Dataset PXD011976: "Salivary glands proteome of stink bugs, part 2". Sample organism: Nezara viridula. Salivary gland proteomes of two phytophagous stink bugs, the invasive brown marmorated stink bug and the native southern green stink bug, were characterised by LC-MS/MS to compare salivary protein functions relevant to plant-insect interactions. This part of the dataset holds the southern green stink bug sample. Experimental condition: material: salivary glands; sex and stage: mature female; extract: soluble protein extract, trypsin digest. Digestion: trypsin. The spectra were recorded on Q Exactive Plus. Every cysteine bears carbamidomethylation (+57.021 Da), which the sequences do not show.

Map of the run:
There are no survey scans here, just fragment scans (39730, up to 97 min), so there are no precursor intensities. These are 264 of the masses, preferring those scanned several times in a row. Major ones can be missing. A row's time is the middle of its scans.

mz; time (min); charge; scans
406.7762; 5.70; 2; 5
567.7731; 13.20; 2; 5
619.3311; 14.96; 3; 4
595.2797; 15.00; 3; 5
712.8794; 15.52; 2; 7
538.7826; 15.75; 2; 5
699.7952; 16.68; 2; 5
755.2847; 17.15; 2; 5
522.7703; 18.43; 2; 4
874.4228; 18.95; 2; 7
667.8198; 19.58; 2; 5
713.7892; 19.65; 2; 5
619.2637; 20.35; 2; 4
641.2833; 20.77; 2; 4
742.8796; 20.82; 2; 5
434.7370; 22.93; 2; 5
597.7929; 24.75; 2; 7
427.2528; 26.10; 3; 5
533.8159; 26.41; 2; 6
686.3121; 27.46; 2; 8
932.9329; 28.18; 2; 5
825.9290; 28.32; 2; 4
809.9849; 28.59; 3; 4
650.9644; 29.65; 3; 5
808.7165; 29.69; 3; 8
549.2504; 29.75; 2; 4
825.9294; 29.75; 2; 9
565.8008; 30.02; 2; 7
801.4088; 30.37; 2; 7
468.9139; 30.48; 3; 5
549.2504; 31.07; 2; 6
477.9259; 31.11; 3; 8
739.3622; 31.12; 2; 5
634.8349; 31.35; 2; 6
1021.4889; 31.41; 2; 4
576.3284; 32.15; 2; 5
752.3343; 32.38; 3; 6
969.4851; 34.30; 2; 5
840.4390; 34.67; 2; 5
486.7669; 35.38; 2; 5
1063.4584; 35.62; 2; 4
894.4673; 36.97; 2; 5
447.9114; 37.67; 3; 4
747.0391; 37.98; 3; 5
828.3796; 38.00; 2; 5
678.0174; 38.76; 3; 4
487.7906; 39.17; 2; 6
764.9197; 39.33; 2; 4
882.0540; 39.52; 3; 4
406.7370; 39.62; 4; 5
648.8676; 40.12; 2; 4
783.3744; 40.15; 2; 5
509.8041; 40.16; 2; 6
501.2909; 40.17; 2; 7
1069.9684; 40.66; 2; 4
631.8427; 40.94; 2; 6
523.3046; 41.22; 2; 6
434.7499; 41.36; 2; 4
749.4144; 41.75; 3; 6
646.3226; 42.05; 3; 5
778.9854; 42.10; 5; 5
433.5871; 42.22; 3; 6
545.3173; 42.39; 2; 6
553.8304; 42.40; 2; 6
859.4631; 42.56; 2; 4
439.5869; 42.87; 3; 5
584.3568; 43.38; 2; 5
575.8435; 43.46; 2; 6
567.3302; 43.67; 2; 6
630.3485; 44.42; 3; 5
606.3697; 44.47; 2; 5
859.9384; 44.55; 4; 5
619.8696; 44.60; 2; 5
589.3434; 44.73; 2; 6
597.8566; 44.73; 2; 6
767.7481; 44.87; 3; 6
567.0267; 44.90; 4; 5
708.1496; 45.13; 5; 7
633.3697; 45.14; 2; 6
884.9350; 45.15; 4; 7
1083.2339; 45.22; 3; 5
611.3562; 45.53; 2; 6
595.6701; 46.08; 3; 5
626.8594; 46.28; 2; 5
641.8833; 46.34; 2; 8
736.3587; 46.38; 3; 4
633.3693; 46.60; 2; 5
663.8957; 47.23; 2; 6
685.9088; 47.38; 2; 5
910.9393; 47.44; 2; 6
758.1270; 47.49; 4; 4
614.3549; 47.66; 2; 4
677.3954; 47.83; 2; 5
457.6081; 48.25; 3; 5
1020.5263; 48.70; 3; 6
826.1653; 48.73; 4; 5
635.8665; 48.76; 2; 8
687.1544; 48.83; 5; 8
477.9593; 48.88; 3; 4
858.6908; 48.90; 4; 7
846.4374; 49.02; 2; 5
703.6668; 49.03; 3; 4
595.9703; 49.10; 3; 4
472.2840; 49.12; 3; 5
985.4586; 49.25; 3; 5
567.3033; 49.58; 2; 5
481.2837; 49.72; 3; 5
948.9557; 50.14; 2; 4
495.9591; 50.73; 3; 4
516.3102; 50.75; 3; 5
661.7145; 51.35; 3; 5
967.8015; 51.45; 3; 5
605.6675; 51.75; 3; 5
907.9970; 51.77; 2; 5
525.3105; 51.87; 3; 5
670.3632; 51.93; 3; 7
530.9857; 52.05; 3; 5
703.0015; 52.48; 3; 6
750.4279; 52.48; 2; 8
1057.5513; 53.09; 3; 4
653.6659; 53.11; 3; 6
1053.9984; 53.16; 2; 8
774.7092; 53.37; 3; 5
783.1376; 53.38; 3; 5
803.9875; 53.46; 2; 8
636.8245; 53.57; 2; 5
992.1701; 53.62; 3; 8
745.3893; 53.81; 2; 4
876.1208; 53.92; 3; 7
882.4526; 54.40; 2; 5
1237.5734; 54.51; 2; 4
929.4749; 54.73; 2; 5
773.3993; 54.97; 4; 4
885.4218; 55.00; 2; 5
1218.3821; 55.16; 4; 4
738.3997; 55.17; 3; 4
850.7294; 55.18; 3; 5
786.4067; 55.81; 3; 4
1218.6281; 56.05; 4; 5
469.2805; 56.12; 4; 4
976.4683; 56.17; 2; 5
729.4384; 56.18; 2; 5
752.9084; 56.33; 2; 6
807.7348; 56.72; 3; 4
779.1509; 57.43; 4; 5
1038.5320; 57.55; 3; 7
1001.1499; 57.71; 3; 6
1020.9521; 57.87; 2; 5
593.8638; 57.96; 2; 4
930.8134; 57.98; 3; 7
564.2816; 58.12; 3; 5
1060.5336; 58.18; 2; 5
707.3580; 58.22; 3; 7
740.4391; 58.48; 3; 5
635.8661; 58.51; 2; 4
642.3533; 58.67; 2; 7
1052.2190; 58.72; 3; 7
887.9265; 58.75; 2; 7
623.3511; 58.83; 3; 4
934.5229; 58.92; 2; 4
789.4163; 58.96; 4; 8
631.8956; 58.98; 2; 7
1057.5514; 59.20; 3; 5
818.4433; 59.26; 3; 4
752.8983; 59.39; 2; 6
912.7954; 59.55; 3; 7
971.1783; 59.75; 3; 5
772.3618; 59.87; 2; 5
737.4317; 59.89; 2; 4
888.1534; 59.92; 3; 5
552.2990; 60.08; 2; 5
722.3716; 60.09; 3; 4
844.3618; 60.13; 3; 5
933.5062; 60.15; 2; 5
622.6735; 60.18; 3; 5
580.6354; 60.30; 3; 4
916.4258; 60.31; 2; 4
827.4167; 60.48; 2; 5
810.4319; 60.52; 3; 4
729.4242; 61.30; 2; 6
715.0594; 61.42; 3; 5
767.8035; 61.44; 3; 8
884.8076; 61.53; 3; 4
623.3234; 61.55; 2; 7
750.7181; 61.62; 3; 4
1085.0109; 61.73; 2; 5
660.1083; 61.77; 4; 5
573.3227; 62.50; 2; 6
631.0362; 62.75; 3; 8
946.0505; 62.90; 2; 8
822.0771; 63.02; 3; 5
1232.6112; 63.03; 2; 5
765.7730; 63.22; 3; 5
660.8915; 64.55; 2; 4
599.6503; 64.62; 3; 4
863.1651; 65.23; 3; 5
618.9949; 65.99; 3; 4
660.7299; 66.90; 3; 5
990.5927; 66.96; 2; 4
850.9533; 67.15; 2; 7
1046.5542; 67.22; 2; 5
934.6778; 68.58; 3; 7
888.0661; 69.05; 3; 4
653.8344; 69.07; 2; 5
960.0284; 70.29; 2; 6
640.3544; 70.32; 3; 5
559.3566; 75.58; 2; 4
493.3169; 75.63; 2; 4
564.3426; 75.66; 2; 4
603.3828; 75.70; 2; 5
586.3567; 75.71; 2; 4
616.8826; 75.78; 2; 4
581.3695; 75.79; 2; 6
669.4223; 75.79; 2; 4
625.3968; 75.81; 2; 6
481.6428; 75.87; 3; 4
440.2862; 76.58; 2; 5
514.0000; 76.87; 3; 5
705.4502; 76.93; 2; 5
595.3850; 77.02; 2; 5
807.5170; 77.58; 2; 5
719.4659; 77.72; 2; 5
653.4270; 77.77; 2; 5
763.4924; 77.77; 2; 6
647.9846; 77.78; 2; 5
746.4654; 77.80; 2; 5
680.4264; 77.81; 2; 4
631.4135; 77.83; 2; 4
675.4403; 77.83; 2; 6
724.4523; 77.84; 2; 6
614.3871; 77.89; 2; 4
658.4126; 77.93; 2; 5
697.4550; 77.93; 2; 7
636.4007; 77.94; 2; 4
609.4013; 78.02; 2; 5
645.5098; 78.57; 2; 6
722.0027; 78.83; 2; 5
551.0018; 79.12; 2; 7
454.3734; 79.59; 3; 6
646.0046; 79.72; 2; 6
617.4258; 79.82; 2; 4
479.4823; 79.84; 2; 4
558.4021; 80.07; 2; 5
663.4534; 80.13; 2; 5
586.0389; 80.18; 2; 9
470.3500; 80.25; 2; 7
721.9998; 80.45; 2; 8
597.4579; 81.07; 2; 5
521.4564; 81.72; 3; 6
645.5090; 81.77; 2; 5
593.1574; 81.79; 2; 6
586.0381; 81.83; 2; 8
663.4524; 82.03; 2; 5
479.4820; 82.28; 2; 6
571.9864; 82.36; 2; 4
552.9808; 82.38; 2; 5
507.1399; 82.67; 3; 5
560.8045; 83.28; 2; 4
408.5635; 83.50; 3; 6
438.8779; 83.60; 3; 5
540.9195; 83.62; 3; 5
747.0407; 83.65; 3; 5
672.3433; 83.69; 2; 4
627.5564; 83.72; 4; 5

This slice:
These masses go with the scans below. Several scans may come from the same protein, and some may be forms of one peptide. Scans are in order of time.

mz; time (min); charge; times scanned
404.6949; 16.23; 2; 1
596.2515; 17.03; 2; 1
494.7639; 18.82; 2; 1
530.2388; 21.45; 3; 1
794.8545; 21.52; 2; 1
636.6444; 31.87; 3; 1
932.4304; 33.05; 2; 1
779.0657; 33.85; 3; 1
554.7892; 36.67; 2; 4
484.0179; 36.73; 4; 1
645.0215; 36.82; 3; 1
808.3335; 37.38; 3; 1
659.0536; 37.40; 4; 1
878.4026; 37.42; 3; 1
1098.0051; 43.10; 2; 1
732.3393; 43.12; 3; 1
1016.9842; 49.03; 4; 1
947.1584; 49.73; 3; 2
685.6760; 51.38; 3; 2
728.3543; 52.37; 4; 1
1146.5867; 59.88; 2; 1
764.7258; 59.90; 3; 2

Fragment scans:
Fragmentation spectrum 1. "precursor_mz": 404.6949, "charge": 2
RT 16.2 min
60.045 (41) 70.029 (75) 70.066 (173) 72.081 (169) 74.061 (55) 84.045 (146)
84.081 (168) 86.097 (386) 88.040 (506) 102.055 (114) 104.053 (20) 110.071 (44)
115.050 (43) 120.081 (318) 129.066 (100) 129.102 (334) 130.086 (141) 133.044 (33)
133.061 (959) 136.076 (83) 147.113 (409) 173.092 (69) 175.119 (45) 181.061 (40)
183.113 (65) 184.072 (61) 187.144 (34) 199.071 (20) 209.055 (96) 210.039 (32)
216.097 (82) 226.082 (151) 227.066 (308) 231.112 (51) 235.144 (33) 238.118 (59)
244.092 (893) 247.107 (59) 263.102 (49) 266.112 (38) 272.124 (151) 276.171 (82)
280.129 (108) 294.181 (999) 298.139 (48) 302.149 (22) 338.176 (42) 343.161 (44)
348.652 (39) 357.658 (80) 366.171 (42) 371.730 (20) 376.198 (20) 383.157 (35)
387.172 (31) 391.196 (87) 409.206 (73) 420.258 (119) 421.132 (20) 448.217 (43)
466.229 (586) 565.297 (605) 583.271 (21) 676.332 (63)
Call: DQVGDFK
Confidence: 0.99
Marked peaks:
72.081  immonium V
84.045  immonium Q-17
84.081  immonium K-17
88.040  a1
120.081  immonium F
129.102  y1-18
130.086  y1-17
147.113  y1
216.097  a2
226.082  b2-18
227.066  b2-17
244.092  b2
263.102  int. DF
272.124  int. VGD
276.171  y2-18
294.181  y2
338.176  y6-18^2
343.161  b3
383.157  b4-17
391.196  y3-18
409.206  y3
448.217  y4-18
466.229  y4
565.297  y5
676.332  y6-17

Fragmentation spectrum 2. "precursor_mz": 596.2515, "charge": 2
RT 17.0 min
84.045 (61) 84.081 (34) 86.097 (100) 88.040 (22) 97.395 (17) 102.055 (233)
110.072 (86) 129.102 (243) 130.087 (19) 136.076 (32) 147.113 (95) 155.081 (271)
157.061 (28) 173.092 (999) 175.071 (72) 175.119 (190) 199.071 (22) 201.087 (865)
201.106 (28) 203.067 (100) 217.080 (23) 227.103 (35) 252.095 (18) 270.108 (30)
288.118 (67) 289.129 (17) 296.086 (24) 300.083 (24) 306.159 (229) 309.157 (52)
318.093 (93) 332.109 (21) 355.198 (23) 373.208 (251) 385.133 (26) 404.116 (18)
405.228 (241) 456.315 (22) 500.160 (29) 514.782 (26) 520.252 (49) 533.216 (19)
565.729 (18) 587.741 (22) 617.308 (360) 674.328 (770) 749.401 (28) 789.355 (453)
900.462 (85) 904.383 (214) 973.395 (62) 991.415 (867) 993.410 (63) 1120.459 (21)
Call: AESDDGPDVMR
Confidence: 0.99
Marked peaks:
84.045  immonium E-18
88.040  immonium D
102.055  immonium E
155.081  int. GP
173.092  a2
175.071  int. SD-28
175.119  y1
199.071  int. ES-18
201.087  b2
203.067  int. SD
217.080  int. ES
270.108  b3-18
288.118  b3
289.129  y2-17
300.083  int. SDD-18
306.159  y2
309.157  y5^2
318.093  int. SDD
332.109  int. ESD
385.133  b4-18
405.228  y3
500.160  b5-18
520.252  y4
587.741  precursor-17^2
617.308  y5
674.328  y6
789.355  y7
904.383  y8
973.395  y9-18
991.415  y9
1120.459  y10

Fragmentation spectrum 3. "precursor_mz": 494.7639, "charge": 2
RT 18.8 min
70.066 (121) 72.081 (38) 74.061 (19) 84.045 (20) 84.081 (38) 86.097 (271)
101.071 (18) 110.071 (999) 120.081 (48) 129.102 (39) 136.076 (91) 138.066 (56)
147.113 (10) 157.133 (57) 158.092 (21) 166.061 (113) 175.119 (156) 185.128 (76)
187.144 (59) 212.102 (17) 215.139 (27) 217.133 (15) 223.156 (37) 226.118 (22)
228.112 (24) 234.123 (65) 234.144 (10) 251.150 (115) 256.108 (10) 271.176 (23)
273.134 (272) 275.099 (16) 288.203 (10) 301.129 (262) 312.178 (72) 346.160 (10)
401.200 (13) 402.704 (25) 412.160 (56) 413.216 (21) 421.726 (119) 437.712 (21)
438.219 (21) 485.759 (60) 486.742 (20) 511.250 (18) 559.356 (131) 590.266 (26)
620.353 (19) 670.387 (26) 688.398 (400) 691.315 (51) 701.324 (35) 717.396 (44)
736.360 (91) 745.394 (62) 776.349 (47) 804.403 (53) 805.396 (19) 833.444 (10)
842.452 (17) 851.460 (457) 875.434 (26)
Call: HYESLAIR
Confidence: 0.99
Marked peaks:
84.045  immonium E-18
86.097  immonium L/I
110.071  immonium H
136.076  immonium Y
157.133  int. LA-28
158.092  y1-17
175.119  y1
185.128  int. LA
271.176  y2-17
273.134  a2
288.203  y2
301.129  b2
401.200  int. ESLA
412.160  b3-18
485.759  precursor-18^2
559.356  y5
670.387  y6-18
688.398  y6
701.324  b6
833.444  y7-18
851.460  y7

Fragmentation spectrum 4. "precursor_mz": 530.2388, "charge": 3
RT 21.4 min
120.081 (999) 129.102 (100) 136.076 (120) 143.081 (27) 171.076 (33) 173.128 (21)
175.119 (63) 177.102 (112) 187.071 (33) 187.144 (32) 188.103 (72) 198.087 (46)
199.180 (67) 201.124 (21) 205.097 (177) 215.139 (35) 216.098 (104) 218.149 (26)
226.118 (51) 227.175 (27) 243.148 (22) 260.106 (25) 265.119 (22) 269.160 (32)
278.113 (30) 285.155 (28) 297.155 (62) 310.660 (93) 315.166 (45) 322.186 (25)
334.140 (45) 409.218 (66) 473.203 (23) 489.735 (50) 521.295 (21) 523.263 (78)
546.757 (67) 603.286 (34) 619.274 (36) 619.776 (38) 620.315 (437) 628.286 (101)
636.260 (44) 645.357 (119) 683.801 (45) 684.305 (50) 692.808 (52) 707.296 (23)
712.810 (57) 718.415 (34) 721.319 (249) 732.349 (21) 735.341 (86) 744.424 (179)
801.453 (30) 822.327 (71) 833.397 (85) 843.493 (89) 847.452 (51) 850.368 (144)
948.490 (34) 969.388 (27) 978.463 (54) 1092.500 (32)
Call: FGEYNKDDPNSFR
Confidence: 0.99
Marked peaks:
120.081  immonium F
136.076  immonium Y
175.119  y1
177.102  a2
187.071  int. GE
205.097  b2
278.113  int. YN
310.660  y5^2
322.186  y2
334.140  b3
409.218  y3
489.735  y8^2
523.263  y4
546.757  y9^2
603.286  y5-17
619.776  y10-17^2
620.315  y5
628.286  y10^2
683.801  y11-18^2
684.305  y11-18^2+i
692.808  y11^2
712.810  y12-17^2
721.319  y12^2
735.341  y6
850.368  y7
969.388  b8
978.463  y8
1092.500  y9
Probably mixed in: NTVVGQLEAK (2+), giving b2 216.098, y2 218.149, b3 315.166, y6 645.357, y7 744.424, y8 843.493

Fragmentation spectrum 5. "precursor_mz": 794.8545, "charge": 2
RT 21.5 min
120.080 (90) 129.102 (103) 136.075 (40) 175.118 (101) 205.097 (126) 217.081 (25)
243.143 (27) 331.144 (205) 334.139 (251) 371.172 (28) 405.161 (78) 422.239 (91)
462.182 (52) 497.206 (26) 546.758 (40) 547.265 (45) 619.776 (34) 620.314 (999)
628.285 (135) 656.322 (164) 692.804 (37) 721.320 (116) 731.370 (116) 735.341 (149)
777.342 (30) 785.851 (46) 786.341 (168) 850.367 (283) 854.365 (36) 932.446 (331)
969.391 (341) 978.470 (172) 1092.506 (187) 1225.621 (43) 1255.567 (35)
Same neutral mass as scan 4, in a different charge state and at about the same time. Recurring here: scan 4's y6, y7, y8, y9, y9^2, y10^2, y11^2 and y12^2.
Call: FGEYNKDDPNSFR
Confidence: 0.99
Marked peaks:
120.080  immonium F
136.075  immonium Y
175.118  y1
205.097  b2
243.143  int. NK
334.139  b3
497.206  b4
546.758  y9^2
619.776  y10-17^2
620.314  y5
628.285  y10^2
692.804  y11^2
721.320  y12^2
735.341  y6
785.851  precursor-18^2
786.341  precursor-17^2
850.367  y7
854.365  b7
969.391  b8
978.470  y8
1092.506  y9
1255.567  y10

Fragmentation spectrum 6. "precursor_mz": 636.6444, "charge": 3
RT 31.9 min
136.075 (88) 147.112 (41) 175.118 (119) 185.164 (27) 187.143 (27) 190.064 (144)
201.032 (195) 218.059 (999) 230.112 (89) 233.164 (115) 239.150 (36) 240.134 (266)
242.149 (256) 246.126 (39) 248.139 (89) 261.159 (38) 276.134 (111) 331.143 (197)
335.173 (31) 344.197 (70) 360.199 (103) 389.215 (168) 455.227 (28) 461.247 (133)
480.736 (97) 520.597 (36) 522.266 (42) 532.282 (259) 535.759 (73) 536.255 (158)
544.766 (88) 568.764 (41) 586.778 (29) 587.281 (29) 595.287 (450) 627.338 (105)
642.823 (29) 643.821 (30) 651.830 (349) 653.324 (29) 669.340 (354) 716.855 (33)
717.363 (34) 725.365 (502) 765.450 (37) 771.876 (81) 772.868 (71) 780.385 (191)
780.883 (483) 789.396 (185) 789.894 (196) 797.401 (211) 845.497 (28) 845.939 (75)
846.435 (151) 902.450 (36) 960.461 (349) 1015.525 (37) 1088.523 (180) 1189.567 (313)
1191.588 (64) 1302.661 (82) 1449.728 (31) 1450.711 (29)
Call: GCIQFITQYQHATGQR
Confidence: 0.99
Marked peaks:
136.075  immonium Y
175.118  y1
190.064  a2
218.059  b2
230.112  int. TQ
233.164  int. FI-28
242.149  int. IQ
248.139  int. QF-28
261.159  int. FI
276.134  int. QF
331.143  b3
335.173  y6^2
360.199  y3
389.215  int. IQF
461.247  y4
480.736  y8^2
532.282  y5
535.759  y9-18^2
536.255  y9-17^2
544.766  y9^2
586.778  y10-17^2
587.281  y10-17^2+i
595.287  y10^2
642.823  y11-18^2
651.830  y11^2
669.340  y6
716.855  y12-17^2
717.363  y12-17^2+i
725.365  y12^2
780.385  y7-17
780.883  y13-17^2
789.396  y13^2
789.894  y13^2+i
797.401  y7
845.939  y14^2
846.435  y14^2+i
960.461  y8
1088.523  y9
1189.567  y10
1302.661  y11
1449.728  y12

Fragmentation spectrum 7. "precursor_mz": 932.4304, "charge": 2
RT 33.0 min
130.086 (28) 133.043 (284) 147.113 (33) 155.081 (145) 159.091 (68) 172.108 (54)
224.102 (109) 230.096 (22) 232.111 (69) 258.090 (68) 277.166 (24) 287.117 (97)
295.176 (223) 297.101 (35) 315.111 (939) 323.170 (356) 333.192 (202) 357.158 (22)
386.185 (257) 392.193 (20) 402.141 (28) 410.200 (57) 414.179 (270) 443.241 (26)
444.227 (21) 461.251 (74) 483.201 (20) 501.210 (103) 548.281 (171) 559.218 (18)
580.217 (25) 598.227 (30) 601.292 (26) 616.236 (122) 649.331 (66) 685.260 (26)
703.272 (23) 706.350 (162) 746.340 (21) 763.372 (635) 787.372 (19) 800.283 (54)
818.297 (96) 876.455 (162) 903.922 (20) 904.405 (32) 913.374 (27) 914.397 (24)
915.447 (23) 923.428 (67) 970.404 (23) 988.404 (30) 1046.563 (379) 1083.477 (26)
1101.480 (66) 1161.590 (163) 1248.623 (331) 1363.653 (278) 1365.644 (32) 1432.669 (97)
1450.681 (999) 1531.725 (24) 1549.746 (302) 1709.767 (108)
Call: GPCVSDSDIGLGGTSQWK
Confidence: 0.99
Marked peaks:
130.086  y1-17
133.043  immonium C(cam)
147.113  y1
155.081  b2
159.091  immonium W
230.096  int. PC-28
258.090  int. PC
287.117  a3
297.101  b3-18
315.111  b3
333.192  y2
357.158  int. PCV
386.185  a4
414.179  b4
443.241  y3-18
444.227  y3-17
461.251  y3
483.201  b5-18
501.210  b5
548.281  y4
559.218  int. PCVSD
598.227  b6-18
616.236  b6
649.331  y5
685.260  b7-18
703.272  b7
706.350  y6
746.340  y7-17
763.372  y7
800.283  b8-18
818.297  b8
876.455  y8
903.922  y17^2
913.374  b9-18
923.428  precursor-18^2
988.404  b10
1046.563  y10
1083.477  b11-18
1101.480  b11
1161.590  y11
1248.623  y12
1363.653  y13
1432.669  y14-18
1450.681  y14
1531.725  y15-18
1549.746  y15
1709.767  y16

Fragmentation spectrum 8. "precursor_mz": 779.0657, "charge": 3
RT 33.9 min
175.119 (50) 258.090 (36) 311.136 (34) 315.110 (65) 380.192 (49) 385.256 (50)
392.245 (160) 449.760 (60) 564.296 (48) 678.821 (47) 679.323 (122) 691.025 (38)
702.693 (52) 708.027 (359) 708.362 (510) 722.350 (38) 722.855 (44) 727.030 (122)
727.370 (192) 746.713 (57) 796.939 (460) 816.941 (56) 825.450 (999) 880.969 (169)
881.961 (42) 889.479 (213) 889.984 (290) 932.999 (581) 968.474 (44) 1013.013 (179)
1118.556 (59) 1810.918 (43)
Call: VGGPCSQGPGLVVNDDLREPIR
Confidence: 0.99
Marked peaks:
175.119  y1
258.090  int. PC
315.110  int. GPC
385.256  y3
392.245  y6^2
449.760  y7^2
564.296  y9^2
708.027  y19^3
708.362  y19^3+i
727.030  y20^3
727.370  y20^3+i
796.939  y14^2
816.941  y15-17^2
825.450  y15^2
880.969  y16-17^2
889.479  y16^2
889.984  y16^2+i
932.999  y17^2
1013.013  y18^2
1118.556  y21^2

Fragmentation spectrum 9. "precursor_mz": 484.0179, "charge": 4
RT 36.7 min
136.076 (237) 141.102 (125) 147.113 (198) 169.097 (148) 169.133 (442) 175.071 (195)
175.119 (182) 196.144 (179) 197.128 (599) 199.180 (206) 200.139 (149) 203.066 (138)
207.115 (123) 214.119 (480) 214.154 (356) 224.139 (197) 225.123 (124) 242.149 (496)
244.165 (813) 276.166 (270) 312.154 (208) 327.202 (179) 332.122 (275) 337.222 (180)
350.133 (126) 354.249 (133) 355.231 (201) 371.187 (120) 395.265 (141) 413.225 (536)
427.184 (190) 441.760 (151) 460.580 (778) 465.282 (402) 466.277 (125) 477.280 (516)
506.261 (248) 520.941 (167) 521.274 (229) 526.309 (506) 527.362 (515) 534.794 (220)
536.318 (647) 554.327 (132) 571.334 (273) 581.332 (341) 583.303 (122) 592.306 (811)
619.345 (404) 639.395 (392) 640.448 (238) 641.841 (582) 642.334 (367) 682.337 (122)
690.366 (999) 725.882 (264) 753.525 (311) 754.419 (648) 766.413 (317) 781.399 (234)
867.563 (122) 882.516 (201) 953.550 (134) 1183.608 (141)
Call: QLLQAPVDDAKDILHTR
Confidence: 0.99
Marked peaks:
141.102  int. AP-28
169.097  int. AP
169.133  int. PV-28
175.119  y1
197.128  int. PV
200.139  int. AK
207.115  y3^2
214.154  a2
224.139  b2-18
225.123  b2-17
242.149  b2
276.166  y2
312.154  int. PVD
337.222  b3-18
355.231  b3
413.225  y3
427.184  int. PVDD
441.760  y7^2
460.580  y12^3
465.282  b4-18
477.280  y8^2
526.309  y4
534.794  y9^2
536.318  b5-18
554.327  b5
583.303  y10-18^2
592.306  y10^2
639.395  y5
641.841  y11^2
690.366  y12^2
725.882  y13^2
754.419  y6
781.399  y14-17^2
882.516  y7
953.550  y8
1183.608  y10

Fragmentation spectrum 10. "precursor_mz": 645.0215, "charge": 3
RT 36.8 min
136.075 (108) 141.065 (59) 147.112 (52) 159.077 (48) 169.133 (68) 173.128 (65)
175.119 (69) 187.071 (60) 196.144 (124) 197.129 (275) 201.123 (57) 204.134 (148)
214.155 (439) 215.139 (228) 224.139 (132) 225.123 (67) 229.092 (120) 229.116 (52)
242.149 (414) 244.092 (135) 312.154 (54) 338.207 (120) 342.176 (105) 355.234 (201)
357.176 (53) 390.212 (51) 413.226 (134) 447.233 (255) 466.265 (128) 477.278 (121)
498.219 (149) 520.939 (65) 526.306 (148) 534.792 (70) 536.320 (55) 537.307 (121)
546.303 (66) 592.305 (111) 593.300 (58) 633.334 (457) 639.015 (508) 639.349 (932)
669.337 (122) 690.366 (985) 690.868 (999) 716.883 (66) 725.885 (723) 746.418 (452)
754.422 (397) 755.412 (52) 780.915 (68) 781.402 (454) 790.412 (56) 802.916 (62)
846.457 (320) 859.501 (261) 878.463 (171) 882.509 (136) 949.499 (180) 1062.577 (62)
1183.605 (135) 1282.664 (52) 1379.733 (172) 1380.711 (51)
The same neutral mass as scan 9, at another charge and at about the same time. The peaks in common include that scan's y6, y7, y8^2, y9^2, y10, y10^2, y12^2 and y13^2.
Call: QLLQAPVDDAKDILHTR
Confidence: 0.99
Marked peaks:
159.077  int. DA-28
169.133  int. PV-28
175.119  y1
187.071  int. DA
197.129  int. PV
201.123  int. DI-28
214.155  a2
224.139  b2-18
225.123  b2-17
229.116  int. DI
242.149  b2
312.154  int. PVD
338.207  b3-17
355.234  b3
413.226  y3
466.265  b4-17
477.278  y8^2
498.219  int. PVDDA
526.306  y4
534.792  y9^2
536.320  b5-18
537.307  b5-17
592.305  y10^2
633.334  y11-17^2
639.015  precursor-18^3
639.349  precursor-17^3
690.366  y12^2
690.868  y12^2+i
716.883  y13-18^2
725.885  y13^2
754.422  y6
780.915  y14-18^2
781.402  y14-17^2
846.457  y15^2
882.509  y7
1183.605  y10
1282.664  y11
1379.733  y12
Probably mixed in: NNLAGAEDLFVK (2+), giving y1 147.112, b2 229.092, b3 342.176, y8 878.463, y9 949.499, y10 1062.577

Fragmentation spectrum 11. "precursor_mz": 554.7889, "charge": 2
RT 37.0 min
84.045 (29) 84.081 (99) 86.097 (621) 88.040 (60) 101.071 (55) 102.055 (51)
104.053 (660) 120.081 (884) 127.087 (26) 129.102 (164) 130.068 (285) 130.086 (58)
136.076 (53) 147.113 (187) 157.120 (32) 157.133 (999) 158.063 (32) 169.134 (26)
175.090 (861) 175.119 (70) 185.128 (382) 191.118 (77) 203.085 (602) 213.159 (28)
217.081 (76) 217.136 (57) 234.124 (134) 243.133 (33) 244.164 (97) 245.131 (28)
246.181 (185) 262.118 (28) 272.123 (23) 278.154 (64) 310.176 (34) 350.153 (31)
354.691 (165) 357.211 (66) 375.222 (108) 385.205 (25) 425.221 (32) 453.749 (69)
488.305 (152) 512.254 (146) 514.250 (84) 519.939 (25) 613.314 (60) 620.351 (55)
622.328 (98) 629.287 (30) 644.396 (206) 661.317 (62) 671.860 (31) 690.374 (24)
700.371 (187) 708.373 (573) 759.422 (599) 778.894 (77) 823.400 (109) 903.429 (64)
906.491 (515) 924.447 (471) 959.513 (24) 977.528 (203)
Call: MAFN(+0.98)GVLEVK
Confidence: 0.99
Marked peaks:
84.045  immonium E-18
84.081  immonium K-17
86.097  immonium L/I
102.055  immonium E
104.053  immonium M
120.081  immonium F
129.102  y1-18
130.086  y1-17
147.113  y1
175.090  a2
203.085  b2
213.159  int. VL
243.133  int. LE
246.181  y2
272.123  int. N(+0.98)GV
350.153  b3
357.211  y3-18
375.222  y3
385.205  int. N(+0.98)GVL
453.749  y8^2
488.305  y4
644.396  y6
759.422  y7
906.491  y8
959.513  y9-18
977.528  y9

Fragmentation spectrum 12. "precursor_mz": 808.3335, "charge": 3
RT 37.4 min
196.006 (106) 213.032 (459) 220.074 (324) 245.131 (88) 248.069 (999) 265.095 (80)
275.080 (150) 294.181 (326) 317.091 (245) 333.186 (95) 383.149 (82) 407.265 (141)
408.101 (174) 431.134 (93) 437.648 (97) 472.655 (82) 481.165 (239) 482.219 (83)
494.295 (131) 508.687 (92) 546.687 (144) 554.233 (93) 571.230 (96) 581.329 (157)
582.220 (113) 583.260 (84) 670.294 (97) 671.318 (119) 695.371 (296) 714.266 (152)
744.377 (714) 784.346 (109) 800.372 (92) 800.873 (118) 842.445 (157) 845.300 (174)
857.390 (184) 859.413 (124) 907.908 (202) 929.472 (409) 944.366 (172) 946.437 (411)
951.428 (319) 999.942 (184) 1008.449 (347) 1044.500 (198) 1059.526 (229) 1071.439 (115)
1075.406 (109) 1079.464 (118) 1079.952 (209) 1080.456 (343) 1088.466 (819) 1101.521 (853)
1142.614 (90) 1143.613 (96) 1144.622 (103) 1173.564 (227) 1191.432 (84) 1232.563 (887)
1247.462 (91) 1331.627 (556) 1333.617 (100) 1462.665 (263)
Call: SCCNSTGGHMVMGDSFNSSLFK
Confidence: 0.99
Marked peaks:
220.074  a2
248.069  b2
275.080  int. CN
294.181  y2
383.149  int. GGHM
407.265  y3
408.101  b3
472.655  b9-17^2
481.165  b9^2
494.295  y4
546.687  b10^2
581.329  y5
695.371  y6
800.372  y14^2
800.873  y14^2+i
842.445  y7
857.390  y16^2
907.908  y17^2
929.472  y8
951.428  y18^2
999.942  y19-17^2
1008.449  y19^2
1044.500  y9
1079.464  y20-18^2
1079.952  y20-17^2
1080.456  y20-17^2+i
1088.466  y20^2
1101.521  y10
1191.432  b11
1232.563  y11
1331.627  y12
1462.665  y13

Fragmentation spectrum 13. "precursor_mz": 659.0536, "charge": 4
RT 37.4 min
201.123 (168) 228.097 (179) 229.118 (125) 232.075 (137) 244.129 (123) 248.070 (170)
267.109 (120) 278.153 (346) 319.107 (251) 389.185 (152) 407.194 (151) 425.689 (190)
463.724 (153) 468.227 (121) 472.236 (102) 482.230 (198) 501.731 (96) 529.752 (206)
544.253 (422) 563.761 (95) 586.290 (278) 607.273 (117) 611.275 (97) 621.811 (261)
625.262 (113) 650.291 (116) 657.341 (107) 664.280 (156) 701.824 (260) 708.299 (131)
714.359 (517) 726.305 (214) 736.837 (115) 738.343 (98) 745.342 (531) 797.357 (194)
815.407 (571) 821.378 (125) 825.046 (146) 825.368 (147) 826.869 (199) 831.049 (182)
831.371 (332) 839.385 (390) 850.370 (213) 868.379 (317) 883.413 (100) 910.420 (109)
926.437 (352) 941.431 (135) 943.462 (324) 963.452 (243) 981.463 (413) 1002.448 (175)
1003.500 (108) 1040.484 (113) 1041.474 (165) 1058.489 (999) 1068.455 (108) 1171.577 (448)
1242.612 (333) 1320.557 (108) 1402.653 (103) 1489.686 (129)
Call: AATN(+0.98)GHSIDIYSCALDQTGLHEMK
Confidence: 0.75
Close rivals: anything else (0.25)
Marked peaks:
201.123  int. SI
229.118  int. ID
232.075  int. CA
244.129  b3
248.070  int. SC
267.109  int. HE
278.153  y2
319.107  int. SCA
389.185  y3-18
407.194  y3
425.689  b9-18^2
463.724  y8-17^2
472.236  y8^2
482.230  b10-18^2
529.752  y9^2
544.253  y4
563.761  b11-18^2
586.290  y10^2
607.273  b12-18^2
621.811  y11^2
657.341  y5
701.824  y12^2
714.359  y6
736.837  y13-17^2
745.342  y13^2
797.357  y21^3
815.407  y7
826.869  y14^2
831.049  y22^3
850.370  b9-18
868.379  b9
883.413  y15^2
926.437  y8-17
943.462  y8
963.452  b10-18
981.463  b10
1040.484  y9-18
1041.474  y9-17
1058.489  y9
1171.577  y10
1242.612  y11
1402.653  y12
1489.686  y13

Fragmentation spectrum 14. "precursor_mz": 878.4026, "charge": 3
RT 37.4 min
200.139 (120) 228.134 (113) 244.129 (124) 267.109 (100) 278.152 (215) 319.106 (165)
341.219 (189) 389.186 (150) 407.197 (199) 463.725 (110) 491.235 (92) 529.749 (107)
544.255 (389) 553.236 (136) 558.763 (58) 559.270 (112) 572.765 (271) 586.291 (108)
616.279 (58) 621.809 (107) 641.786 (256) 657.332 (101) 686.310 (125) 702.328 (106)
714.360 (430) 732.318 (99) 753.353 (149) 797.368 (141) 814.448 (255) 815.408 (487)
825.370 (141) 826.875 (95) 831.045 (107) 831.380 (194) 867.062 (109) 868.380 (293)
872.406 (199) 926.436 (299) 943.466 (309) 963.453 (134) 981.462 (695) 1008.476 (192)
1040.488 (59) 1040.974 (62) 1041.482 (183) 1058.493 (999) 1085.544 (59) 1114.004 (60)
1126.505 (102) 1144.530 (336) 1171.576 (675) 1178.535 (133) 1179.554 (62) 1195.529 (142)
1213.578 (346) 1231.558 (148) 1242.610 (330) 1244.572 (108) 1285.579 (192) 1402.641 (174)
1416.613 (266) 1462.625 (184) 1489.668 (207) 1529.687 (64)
Call: AATN(+0.98)GHSIDIYSCALDQTGLHEMK
Confidence: 0.95
Marked peaks:
244.129  b3
267.109  int. HE
278.152  y2
319.106  int. SCA
389.186  y3-18
407.197  y3
463.725  y8-17^2
491.235  b10^2
529.749  y9^2
544.255  y4
553.236  b6
572.765  b11^2
586.291  y10^2
616.279  b12^2
621.809  y11^2
657.332  y5
714.360  y6
753.353  b8
815.408  y7
826.875  y14^2
831.045  y22^3
831.380  y22^3+i
868.380  b9
872.406  precursor-18^3
926.436  y8-17
943.466  y8
963.453  b10-18
981.462  b10
1040.488  y9-18
1058.493  y9
1114.004  b21^2
1126.505  b11-18
1144.530  b11
1171.576  y10
1178.535  b22^2
1195.529  y21^2
1231.558  b12
1242.610  y11
1402.641  y12
1462.625  b14
1489.668  y13

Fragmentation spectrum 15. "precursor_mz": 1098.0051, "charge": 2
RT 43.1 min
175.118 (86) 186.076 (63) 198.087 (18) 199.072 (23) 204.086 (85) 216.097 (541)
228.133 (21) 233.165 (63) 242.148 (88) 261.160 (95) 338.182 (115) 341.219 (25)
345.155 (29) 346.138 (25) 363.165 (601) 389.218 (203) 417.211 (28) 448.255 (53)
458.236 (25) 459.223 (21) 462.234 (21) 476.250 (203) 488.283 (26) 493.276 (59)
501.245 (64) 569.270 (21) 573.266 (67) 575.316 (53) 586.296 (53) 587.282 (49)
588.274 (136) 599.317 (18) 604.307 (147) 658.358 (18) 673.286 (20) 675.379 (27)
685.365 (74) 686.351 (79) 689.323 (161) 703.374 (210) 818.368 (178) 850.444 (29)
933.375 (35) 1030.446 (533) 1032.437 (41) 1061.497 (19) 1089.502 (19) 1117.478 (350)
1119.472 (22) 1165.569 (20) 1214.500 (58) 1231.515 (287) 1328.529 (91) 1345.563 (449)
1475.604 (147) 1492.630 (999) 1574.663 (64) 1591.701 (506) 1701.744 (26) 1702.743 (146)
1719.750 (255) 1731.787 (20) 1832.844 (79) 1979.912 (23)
Call: SQFLQVFNNSPDETSYYR
Confidence: 0.99
Marked peaks:
175.118  y1
198.087  b2-18
199.072  b2-17
216.097  b2
228.133  int. QV
233.165  int. FL-28
242.148  int. LQ
261.160  int. FL
338.182  y2
341.219  int. LQV
345.155  b3-18
346.138  b3-17
363.165  b3
389.218  int. QFL
448.255  a4
458.236  b4-18
459.223  b4-17
476.250  b4
488.283  int. FLQV
501.245  y3
586.296  b5-18
587.282  b5-17
588.274  y4
604.307  b5
673.286  y11^2
675.379  a6
685.365  b6-18
686.351  b6-17
689.323  y5
703.374  b6
818.368  y6
850.444  b7
1030.446  y8
1061.497  b9-17
1117.478  y9
1165.569  b10
1214.500  y10-17
1231.515  y10
1328.529  y11-17
1345.563  y11
1475.604  y12-17
1492.630  y12
1574.663  y13-17
1591.701  y13
1701.744  y14-18
1702.743  y14-17
1719.750  y14
1832.844  y15
1979.912  y16

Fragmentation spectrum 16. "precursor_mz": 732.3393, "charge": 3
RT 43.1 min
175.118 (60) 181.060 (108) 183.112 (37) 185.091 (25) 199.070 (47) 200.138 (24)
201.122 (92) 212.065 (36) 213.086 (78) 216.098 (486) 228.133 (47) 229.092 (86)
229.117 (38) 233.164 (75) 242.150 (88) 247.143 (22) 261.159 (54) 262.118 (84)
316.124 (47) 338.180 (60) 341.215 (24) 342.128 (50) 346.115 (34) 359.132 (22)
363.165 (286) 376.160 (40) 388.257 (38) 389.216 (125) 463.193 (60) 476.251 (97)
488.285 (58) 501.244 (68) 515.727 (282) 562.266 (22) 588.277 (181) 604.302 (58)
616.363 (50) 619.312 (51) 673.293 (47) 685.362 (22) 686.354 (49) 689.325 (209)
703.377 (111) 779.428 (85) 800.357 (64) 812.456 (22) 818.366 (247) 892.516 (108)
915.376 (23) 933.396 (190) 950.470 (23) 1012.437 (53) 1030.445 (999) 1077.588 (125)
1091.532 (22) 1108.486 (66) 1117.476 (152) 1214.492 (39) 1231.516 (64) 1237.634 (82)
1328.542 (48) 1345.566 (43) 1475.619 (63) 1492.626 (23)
The same neutral mass as scan 15, in a different charge state and at about the same time. Shared peaks include scan 15's y4, y5, y6, y8, y9, y10, y11 and y12.
Call: SQFLQVFNNSPDETSYYR
Confidence: 0.99
Marked peaks:
175.118  y1
185.091  int. SP
199.070  b2-17
200.138  int. QV-28
213.086  int. PD
216.098  b2
228.133  int. QV
229.092  int. NN
233.164  int. FL-28
242.150  int. LQ
247.143  int. VF
261.159  int. FL
262.118  int. FN
316.124  int. NNS
338.180  y2
341.215  int. LQV
342.128  int. PDE
363.165  b3
376.160  int. FNN
389.216  int. QFL
463.193  int. FNNS
476.251  b4
488.285  int. FLQV
501.244  y3
515.727  y8^2
588.277  y4
604.302  b5
685.362  b6-18
686.354  b6-17
689.325  y5
703.377  b6
800.357  y6-18
818.366  y6
915.376  y7-18
933.396  y7
1012.437  y8-18
1030.445  y8
1117.476  y9
1214.492  y10-17
1231.516  y10
1328.542  y11-17
1345.566  y11
1475.619  y12-17
1492.626  y12

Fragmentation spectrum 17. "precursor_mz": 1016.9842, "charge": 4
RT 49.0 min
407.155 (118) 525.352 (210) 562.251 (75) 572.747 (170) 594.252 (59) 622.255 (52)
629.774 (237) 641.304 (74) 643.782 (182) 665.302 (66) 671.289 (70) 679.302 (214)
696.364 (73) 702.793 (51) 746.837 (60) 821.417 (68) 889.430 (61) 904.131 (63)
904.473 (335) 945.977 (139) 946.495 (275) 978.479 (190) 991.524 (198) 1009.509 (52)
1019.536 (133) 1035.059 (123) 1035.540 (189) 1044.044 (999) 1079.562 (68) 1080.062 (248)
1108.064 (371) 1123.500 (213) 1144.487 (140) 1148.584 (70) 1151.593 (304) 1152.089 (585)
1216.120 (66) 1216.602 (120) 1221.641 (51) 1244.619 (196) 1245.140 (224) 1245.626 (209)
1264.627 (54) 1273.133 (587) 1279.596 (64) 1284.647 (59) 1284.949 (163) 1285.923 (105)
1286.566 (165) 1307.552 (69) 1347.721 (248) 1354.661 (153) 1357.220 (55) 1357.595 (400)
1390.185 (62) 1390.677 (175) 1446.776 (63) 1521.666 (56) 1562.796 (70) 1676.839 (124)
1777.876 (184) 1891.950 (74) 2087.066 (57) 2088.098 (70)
Call: VNPSQTHNNMYAYGGESGAPVLTDDVSLQTFMDHLKK
Confidence: 0.90
Marked peaks:
407.155  int. YGGE
525.352  y4
562.251  b10^2
643.782  b11^2
665.302  int. PSQTHN
679.302  b12^2
696.364  y18^3
889.430  y15^2
945.977  y16^2
1019.536  y8
1035.540  y18-17^2
1044.044  y18^2
1079.562  y19^2
1108.064  y20^2
1123.500  b10
1151.593  y21^2
1152.089  y21^2+i
1216.120  y22^2
1244.619  y23^2
1264.627  y24-17^2
1273.133  y24^2
1286.566  b11
1347.721  y11
1354.661  y25^2
1357.595  b12
1390.185  y26^2
1390.677  y26^2+i
1446.776  y12
1676.839  y14
1777.876  y15
2087.066  y18

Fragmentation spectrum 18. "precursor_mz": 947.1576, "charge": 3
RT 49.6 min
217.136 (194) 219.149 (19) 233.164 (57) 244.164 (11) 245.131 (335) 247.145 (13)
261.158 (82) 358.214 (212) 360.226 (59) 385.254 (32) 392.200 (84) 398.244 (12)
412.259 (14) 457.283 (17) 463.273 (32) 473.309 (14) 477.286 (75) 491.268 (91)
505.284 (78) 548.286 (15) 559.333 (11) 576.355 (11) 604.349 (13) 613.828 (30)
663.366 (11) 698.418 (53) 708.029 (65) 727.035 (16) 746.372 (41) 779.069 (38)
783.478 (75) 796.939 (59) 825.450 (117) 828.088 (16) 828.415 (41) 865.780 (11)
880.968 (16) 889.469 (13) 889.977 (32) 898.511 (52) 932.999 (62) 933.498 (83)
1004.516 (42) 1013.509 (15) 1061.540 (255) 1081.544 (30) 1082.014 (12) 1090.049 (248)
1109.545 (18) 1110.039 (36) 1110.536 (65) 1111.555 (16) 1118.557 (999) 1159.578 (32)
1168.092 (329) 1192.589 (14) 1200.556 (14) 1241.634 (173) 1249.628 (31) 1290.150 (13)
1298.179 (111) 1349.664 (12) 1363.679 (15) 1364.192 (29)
Compared with scan 8, this peptide measures about 504.28 Da heavier. The peaks in common include that scan's y3, y14^2, y15^2, y16^2, y17^2 and y21^2.
Call: IMLFVGGPCSQGPGLVVNDDLREPIR
Confidence: 0.99
Marked peaks:
217.136  a2
219.149  int. FV-28
233.164  int. LF-28
245.131  b2
247.145  int. FV
261.158  int. LF
358.214  b3
360.226  int. LFV
385.254  y3
392.200  int. MLF
477.286  a4
491.268  int. MLFV
505.284  b4
576.355  a5
604.349  b5
613.828  y10^2
663.366  y11^2
783.478  y6
796.939  y14^2
825.450  y15^2
828.088  y23^3
828.415  y23^3+i
865.780  y24^3
880.968  y16-17^2
889.469  y16^2
898.511  y7
932.999  y17^2
933.498  y17^2+i
1004.516  y18-17^2
1061.540  y19^2
1081.544  y20-17^2
1090.049  y20^2
1109.545  y21-18^2
1110.039  y21-17^2
1110.536  y9-17
1118.557  y21^2
1159.578  y22-17^2
1168.092  y22^2
1241.634  y23^2
1298.179  y24^2
1363.679  y25^2
1364.192  y25^2+i

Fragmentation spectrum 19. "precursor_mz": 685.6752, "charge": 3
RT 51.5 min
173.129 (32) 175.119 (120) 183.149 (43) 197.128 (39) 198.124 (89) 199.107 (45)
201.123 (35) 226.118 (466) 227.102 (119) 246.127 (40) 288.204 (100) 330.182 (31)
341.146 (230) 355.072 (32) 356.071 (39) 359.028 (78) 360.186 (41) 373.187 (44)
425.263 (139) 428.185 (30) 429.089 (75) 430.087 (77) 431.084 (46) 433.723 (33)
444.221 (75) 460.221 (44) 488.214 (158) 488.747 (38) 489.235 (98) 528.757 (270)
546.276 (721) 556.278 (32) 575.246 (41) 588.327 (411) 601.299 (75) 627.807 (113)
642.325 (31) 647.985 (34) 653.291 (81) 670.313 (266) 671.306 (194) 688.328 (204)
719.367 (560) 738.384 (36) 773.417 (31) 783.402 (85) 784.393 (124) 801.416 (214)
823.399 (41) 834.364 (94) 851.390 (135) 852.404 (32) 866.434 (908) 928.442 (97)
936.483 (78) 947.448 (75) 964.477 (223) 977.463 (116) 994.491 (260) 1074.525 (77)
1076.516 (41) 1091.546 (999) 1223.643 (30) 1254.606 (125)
Call: LPENFSLYPQFMYHLR
Confidence: 0.98
Marked peaks:
173.129  int. SL-28
175.119  y1
183.149  a2
198.124  int. PQ-28
199.107  int. PE-28
201.123  int. SL
226.118  int. PQ
227.102  int. PE
288.204  y2
341.146  int. PEN
360.186  y5^2
373.187  int. PQF
425.263  y3
433.723  y6^2
488.214  int. PENF
489.235  y7-17^2
546.276  y8^2
575.246  int. PENFS
588.327  y4
601.299  b5
627.807  y9^2
647.985  y15^3
670.313  b6-18
671.306  b6-17
688.328  b6
719.367  y5
773.417  a7
783.402  b7-18
784.393  b7-17
801.416  b7
866.434  y6
936.483  a8
947.448  b8-17
964.477  b8
977.463  y7-17
994.491  y7
1074.525  y8-17
1091.546  y8
1254.606  y9

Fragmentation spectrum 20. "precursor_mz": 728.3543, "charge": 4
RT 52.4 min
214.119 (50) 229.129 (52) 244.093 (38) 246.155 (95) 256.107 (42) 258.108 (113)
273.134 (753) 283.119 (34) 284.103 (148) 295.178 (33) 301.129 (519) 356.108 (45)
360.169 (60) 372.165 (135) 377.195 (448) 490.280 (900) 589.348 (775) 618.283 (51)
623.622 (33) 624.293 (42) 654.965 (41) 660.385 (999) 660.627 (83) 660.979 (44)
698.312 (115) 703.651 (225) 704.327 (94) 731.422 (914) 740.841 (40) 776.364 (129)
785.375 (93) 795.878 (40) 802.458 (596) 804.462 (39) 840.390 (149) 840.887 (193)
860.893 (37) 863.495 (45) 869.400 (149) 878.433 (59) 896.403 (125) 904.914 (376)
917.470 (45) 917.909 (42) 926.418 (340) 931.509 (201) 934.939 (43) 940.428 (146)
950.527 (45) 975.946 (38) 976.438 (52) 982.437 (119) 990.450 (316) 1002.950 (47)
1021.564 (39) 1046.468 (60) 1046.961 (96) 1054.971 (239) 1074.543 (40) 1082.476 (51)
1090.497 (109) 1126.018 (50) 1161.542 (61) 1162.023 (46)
Call: NWADATTNLHHISAGFDQEAAAVLMAR
Confidence: 0.90
Marked peaks:
214.119  int. AAA
229.129  y2-17
244.093  int. DQ
246.155  y2
258.108  int. QE
273.134  a2
283.119  b2-18
284.103  b2-17
295.178  y5^2
301.129  b2
360.169  y3-17
372.165  b3
377.195  y3
490.280  y4
589.348  y5
660.385  y6
703.651  b19^3
731.422  y7
802.458  y8
917.909  b17-17^2
926.418  b17^2
931.509  y9
990.450  b18^2
1046.468  b19-17^2
1046.961  b19-17^2+i
1054.971  b19^2
1090.497  b20^2
1126.018  b21^2

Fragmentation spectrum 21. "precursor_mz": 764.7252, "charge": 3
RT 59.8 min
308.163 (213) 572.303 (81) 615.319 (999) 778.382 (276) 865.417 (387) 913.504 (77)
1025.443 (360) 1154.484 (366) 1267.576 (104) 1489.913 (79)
Call: STGAALAIAVGLLECSYPNTGAR
Confidence: 0.90
Marked peaks:
308.163  y6^2
572.303  b7
615.319  y6
778.382  y7
865.417  y8
1025.443  y9
1154.484  y10
1267.576  y11

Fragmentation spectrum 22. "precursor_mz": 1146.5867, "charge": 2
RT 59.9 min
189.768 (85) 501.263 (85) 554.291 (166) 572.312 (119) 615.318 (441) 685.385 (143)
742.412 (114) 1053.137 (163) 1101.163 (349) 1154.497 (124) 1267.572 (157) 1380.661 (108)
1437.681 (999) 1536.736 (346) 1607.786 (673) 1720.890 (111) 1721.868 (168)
The same neutral mass as scan 21, at another charge and at about the same time. Shared peaks include that scan's b7, y6, y10 and y11.
Call: STGAALAIAVGLLECSYPNTGAR
Confidence: 0.90
Marked peaks:
501.263  b6
554.291  b7-18
572.312  b7
615.318  y6
685.385  b8
1154.497  y10
1267.572  y11
1380.661  y12
1437.681  y13
1536.736  y14
1607.786  y15
1720.890  y16

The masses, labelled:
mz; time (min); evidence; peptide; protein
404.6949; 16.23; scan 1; DQVGDFK; Protein transport protein SEC23 (A0A9P0E633)
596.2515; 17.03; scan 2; AESDDGPDVMR; Protein transport protein SEC23 (A0A9P0E633)
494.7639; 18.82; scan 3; HYESLAIR; Protein transport protein SEC23 (A0A9P0E633)
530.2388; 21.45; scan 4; FGEYNKDDPNSFR; Protein transport protein SEC23 (A0A9P0E633)
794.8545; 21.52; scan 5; FGEYNKDDPNSFR; Protein transport protein SEC23 (A0A9P0E633)
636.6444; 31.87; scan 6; GCIQFITQYQHATGQR; Protein transport protein SEC23 (A0A9P0E633)
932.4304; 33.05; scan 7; GPCVSDSDIGLGGTSQWK; Protein transport protein SEC23 (A0A9P0E633)
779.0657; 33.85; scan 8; VGGPCSQGPGLVVNDDLREPIR; Protein transport protein SEC23 (A0A9P0E633)
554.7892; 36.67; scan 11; MAFN(+0.98)GVLEVK; Protein transport protein SEC23 (A0A9P0E633)
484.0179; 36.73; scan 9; QLLQAPVDDAKDILHTR; Protein transport protein SEC23 (A0A9P0E633)
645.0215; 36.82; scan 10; QLLQAPVDDAKDILHTR; Protein transport protein SEC23 (A0A9P0E633)
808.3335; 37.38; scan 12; SCCNSTGGHMVMGDSFNSSLFK; Protein transport protein SEC23 (A0A9P0E633)
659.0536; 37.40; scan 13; AATN(+0.98)GHSIDIYSCALDQTGLHEMK (uncertain); Protein transport protein SEC23 (A0A9P0E633), if the peptide is right
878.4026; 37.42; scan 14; AATN(+0.98)GHSIDIYSCALDQTGLHEMK; Protein transport protein SEC23 (A0A9P0E633)
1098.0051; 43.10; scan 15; SQFLQVFNNSPDETSYYR; Protein transport protein SEC23 (A0A9P0E633)
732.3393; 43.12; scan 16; SQFLQVFNNSPDETSYYR; Protein transport protein SEC23 (A0A9P0E633)
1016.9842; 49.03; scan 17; VNPSQTHNNMYAYGGESGAPVLTDDVSLQTFMDHLKK; Protein transport protein SEC23 (A0A9P0E633)
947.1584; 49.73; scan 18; IMLFVGGPCSQGPGLVVNDDLREPIR; Protein transport protein SEC23 (A0A9P0E633)
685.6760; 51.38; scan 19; LPENFSLYPQFMYHLR; Protein transport protein SEC23 (A0A9P0E633)
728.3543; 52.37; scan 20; NWADATTNLHHISAGFDQEAAAVLMAR; Protein transport protein SEC23 (A0A9P0E633)
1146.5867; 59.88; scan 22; STGAALAIAVGLLECSYPNTGAR; Protein transport protein SEC23 (A0A9P0E633)
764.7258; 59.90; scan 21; STGAALAIAVGLLECSYPNTGAR; Protein transport protein SEC23 (A0A9P0E633)

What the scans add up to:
- Scans 1, 2, 3, 4, 5, 6, 7, 8, 9, 10, 11, 12, 14, 15, 16, 17, 18, 19, 20, 21 and 22: 17 peptides of Protein transport protein SEC23 (NEZAVI_LOCUS3191, A0A9P0E633). These scans cover residues 268-316, 335-388, 398-414, 435-452, 482-497, 507-533, 539-549, 562-590, 592-609, 688-704 and 727-763 of its 770 residues. Scan 13 may belong here too.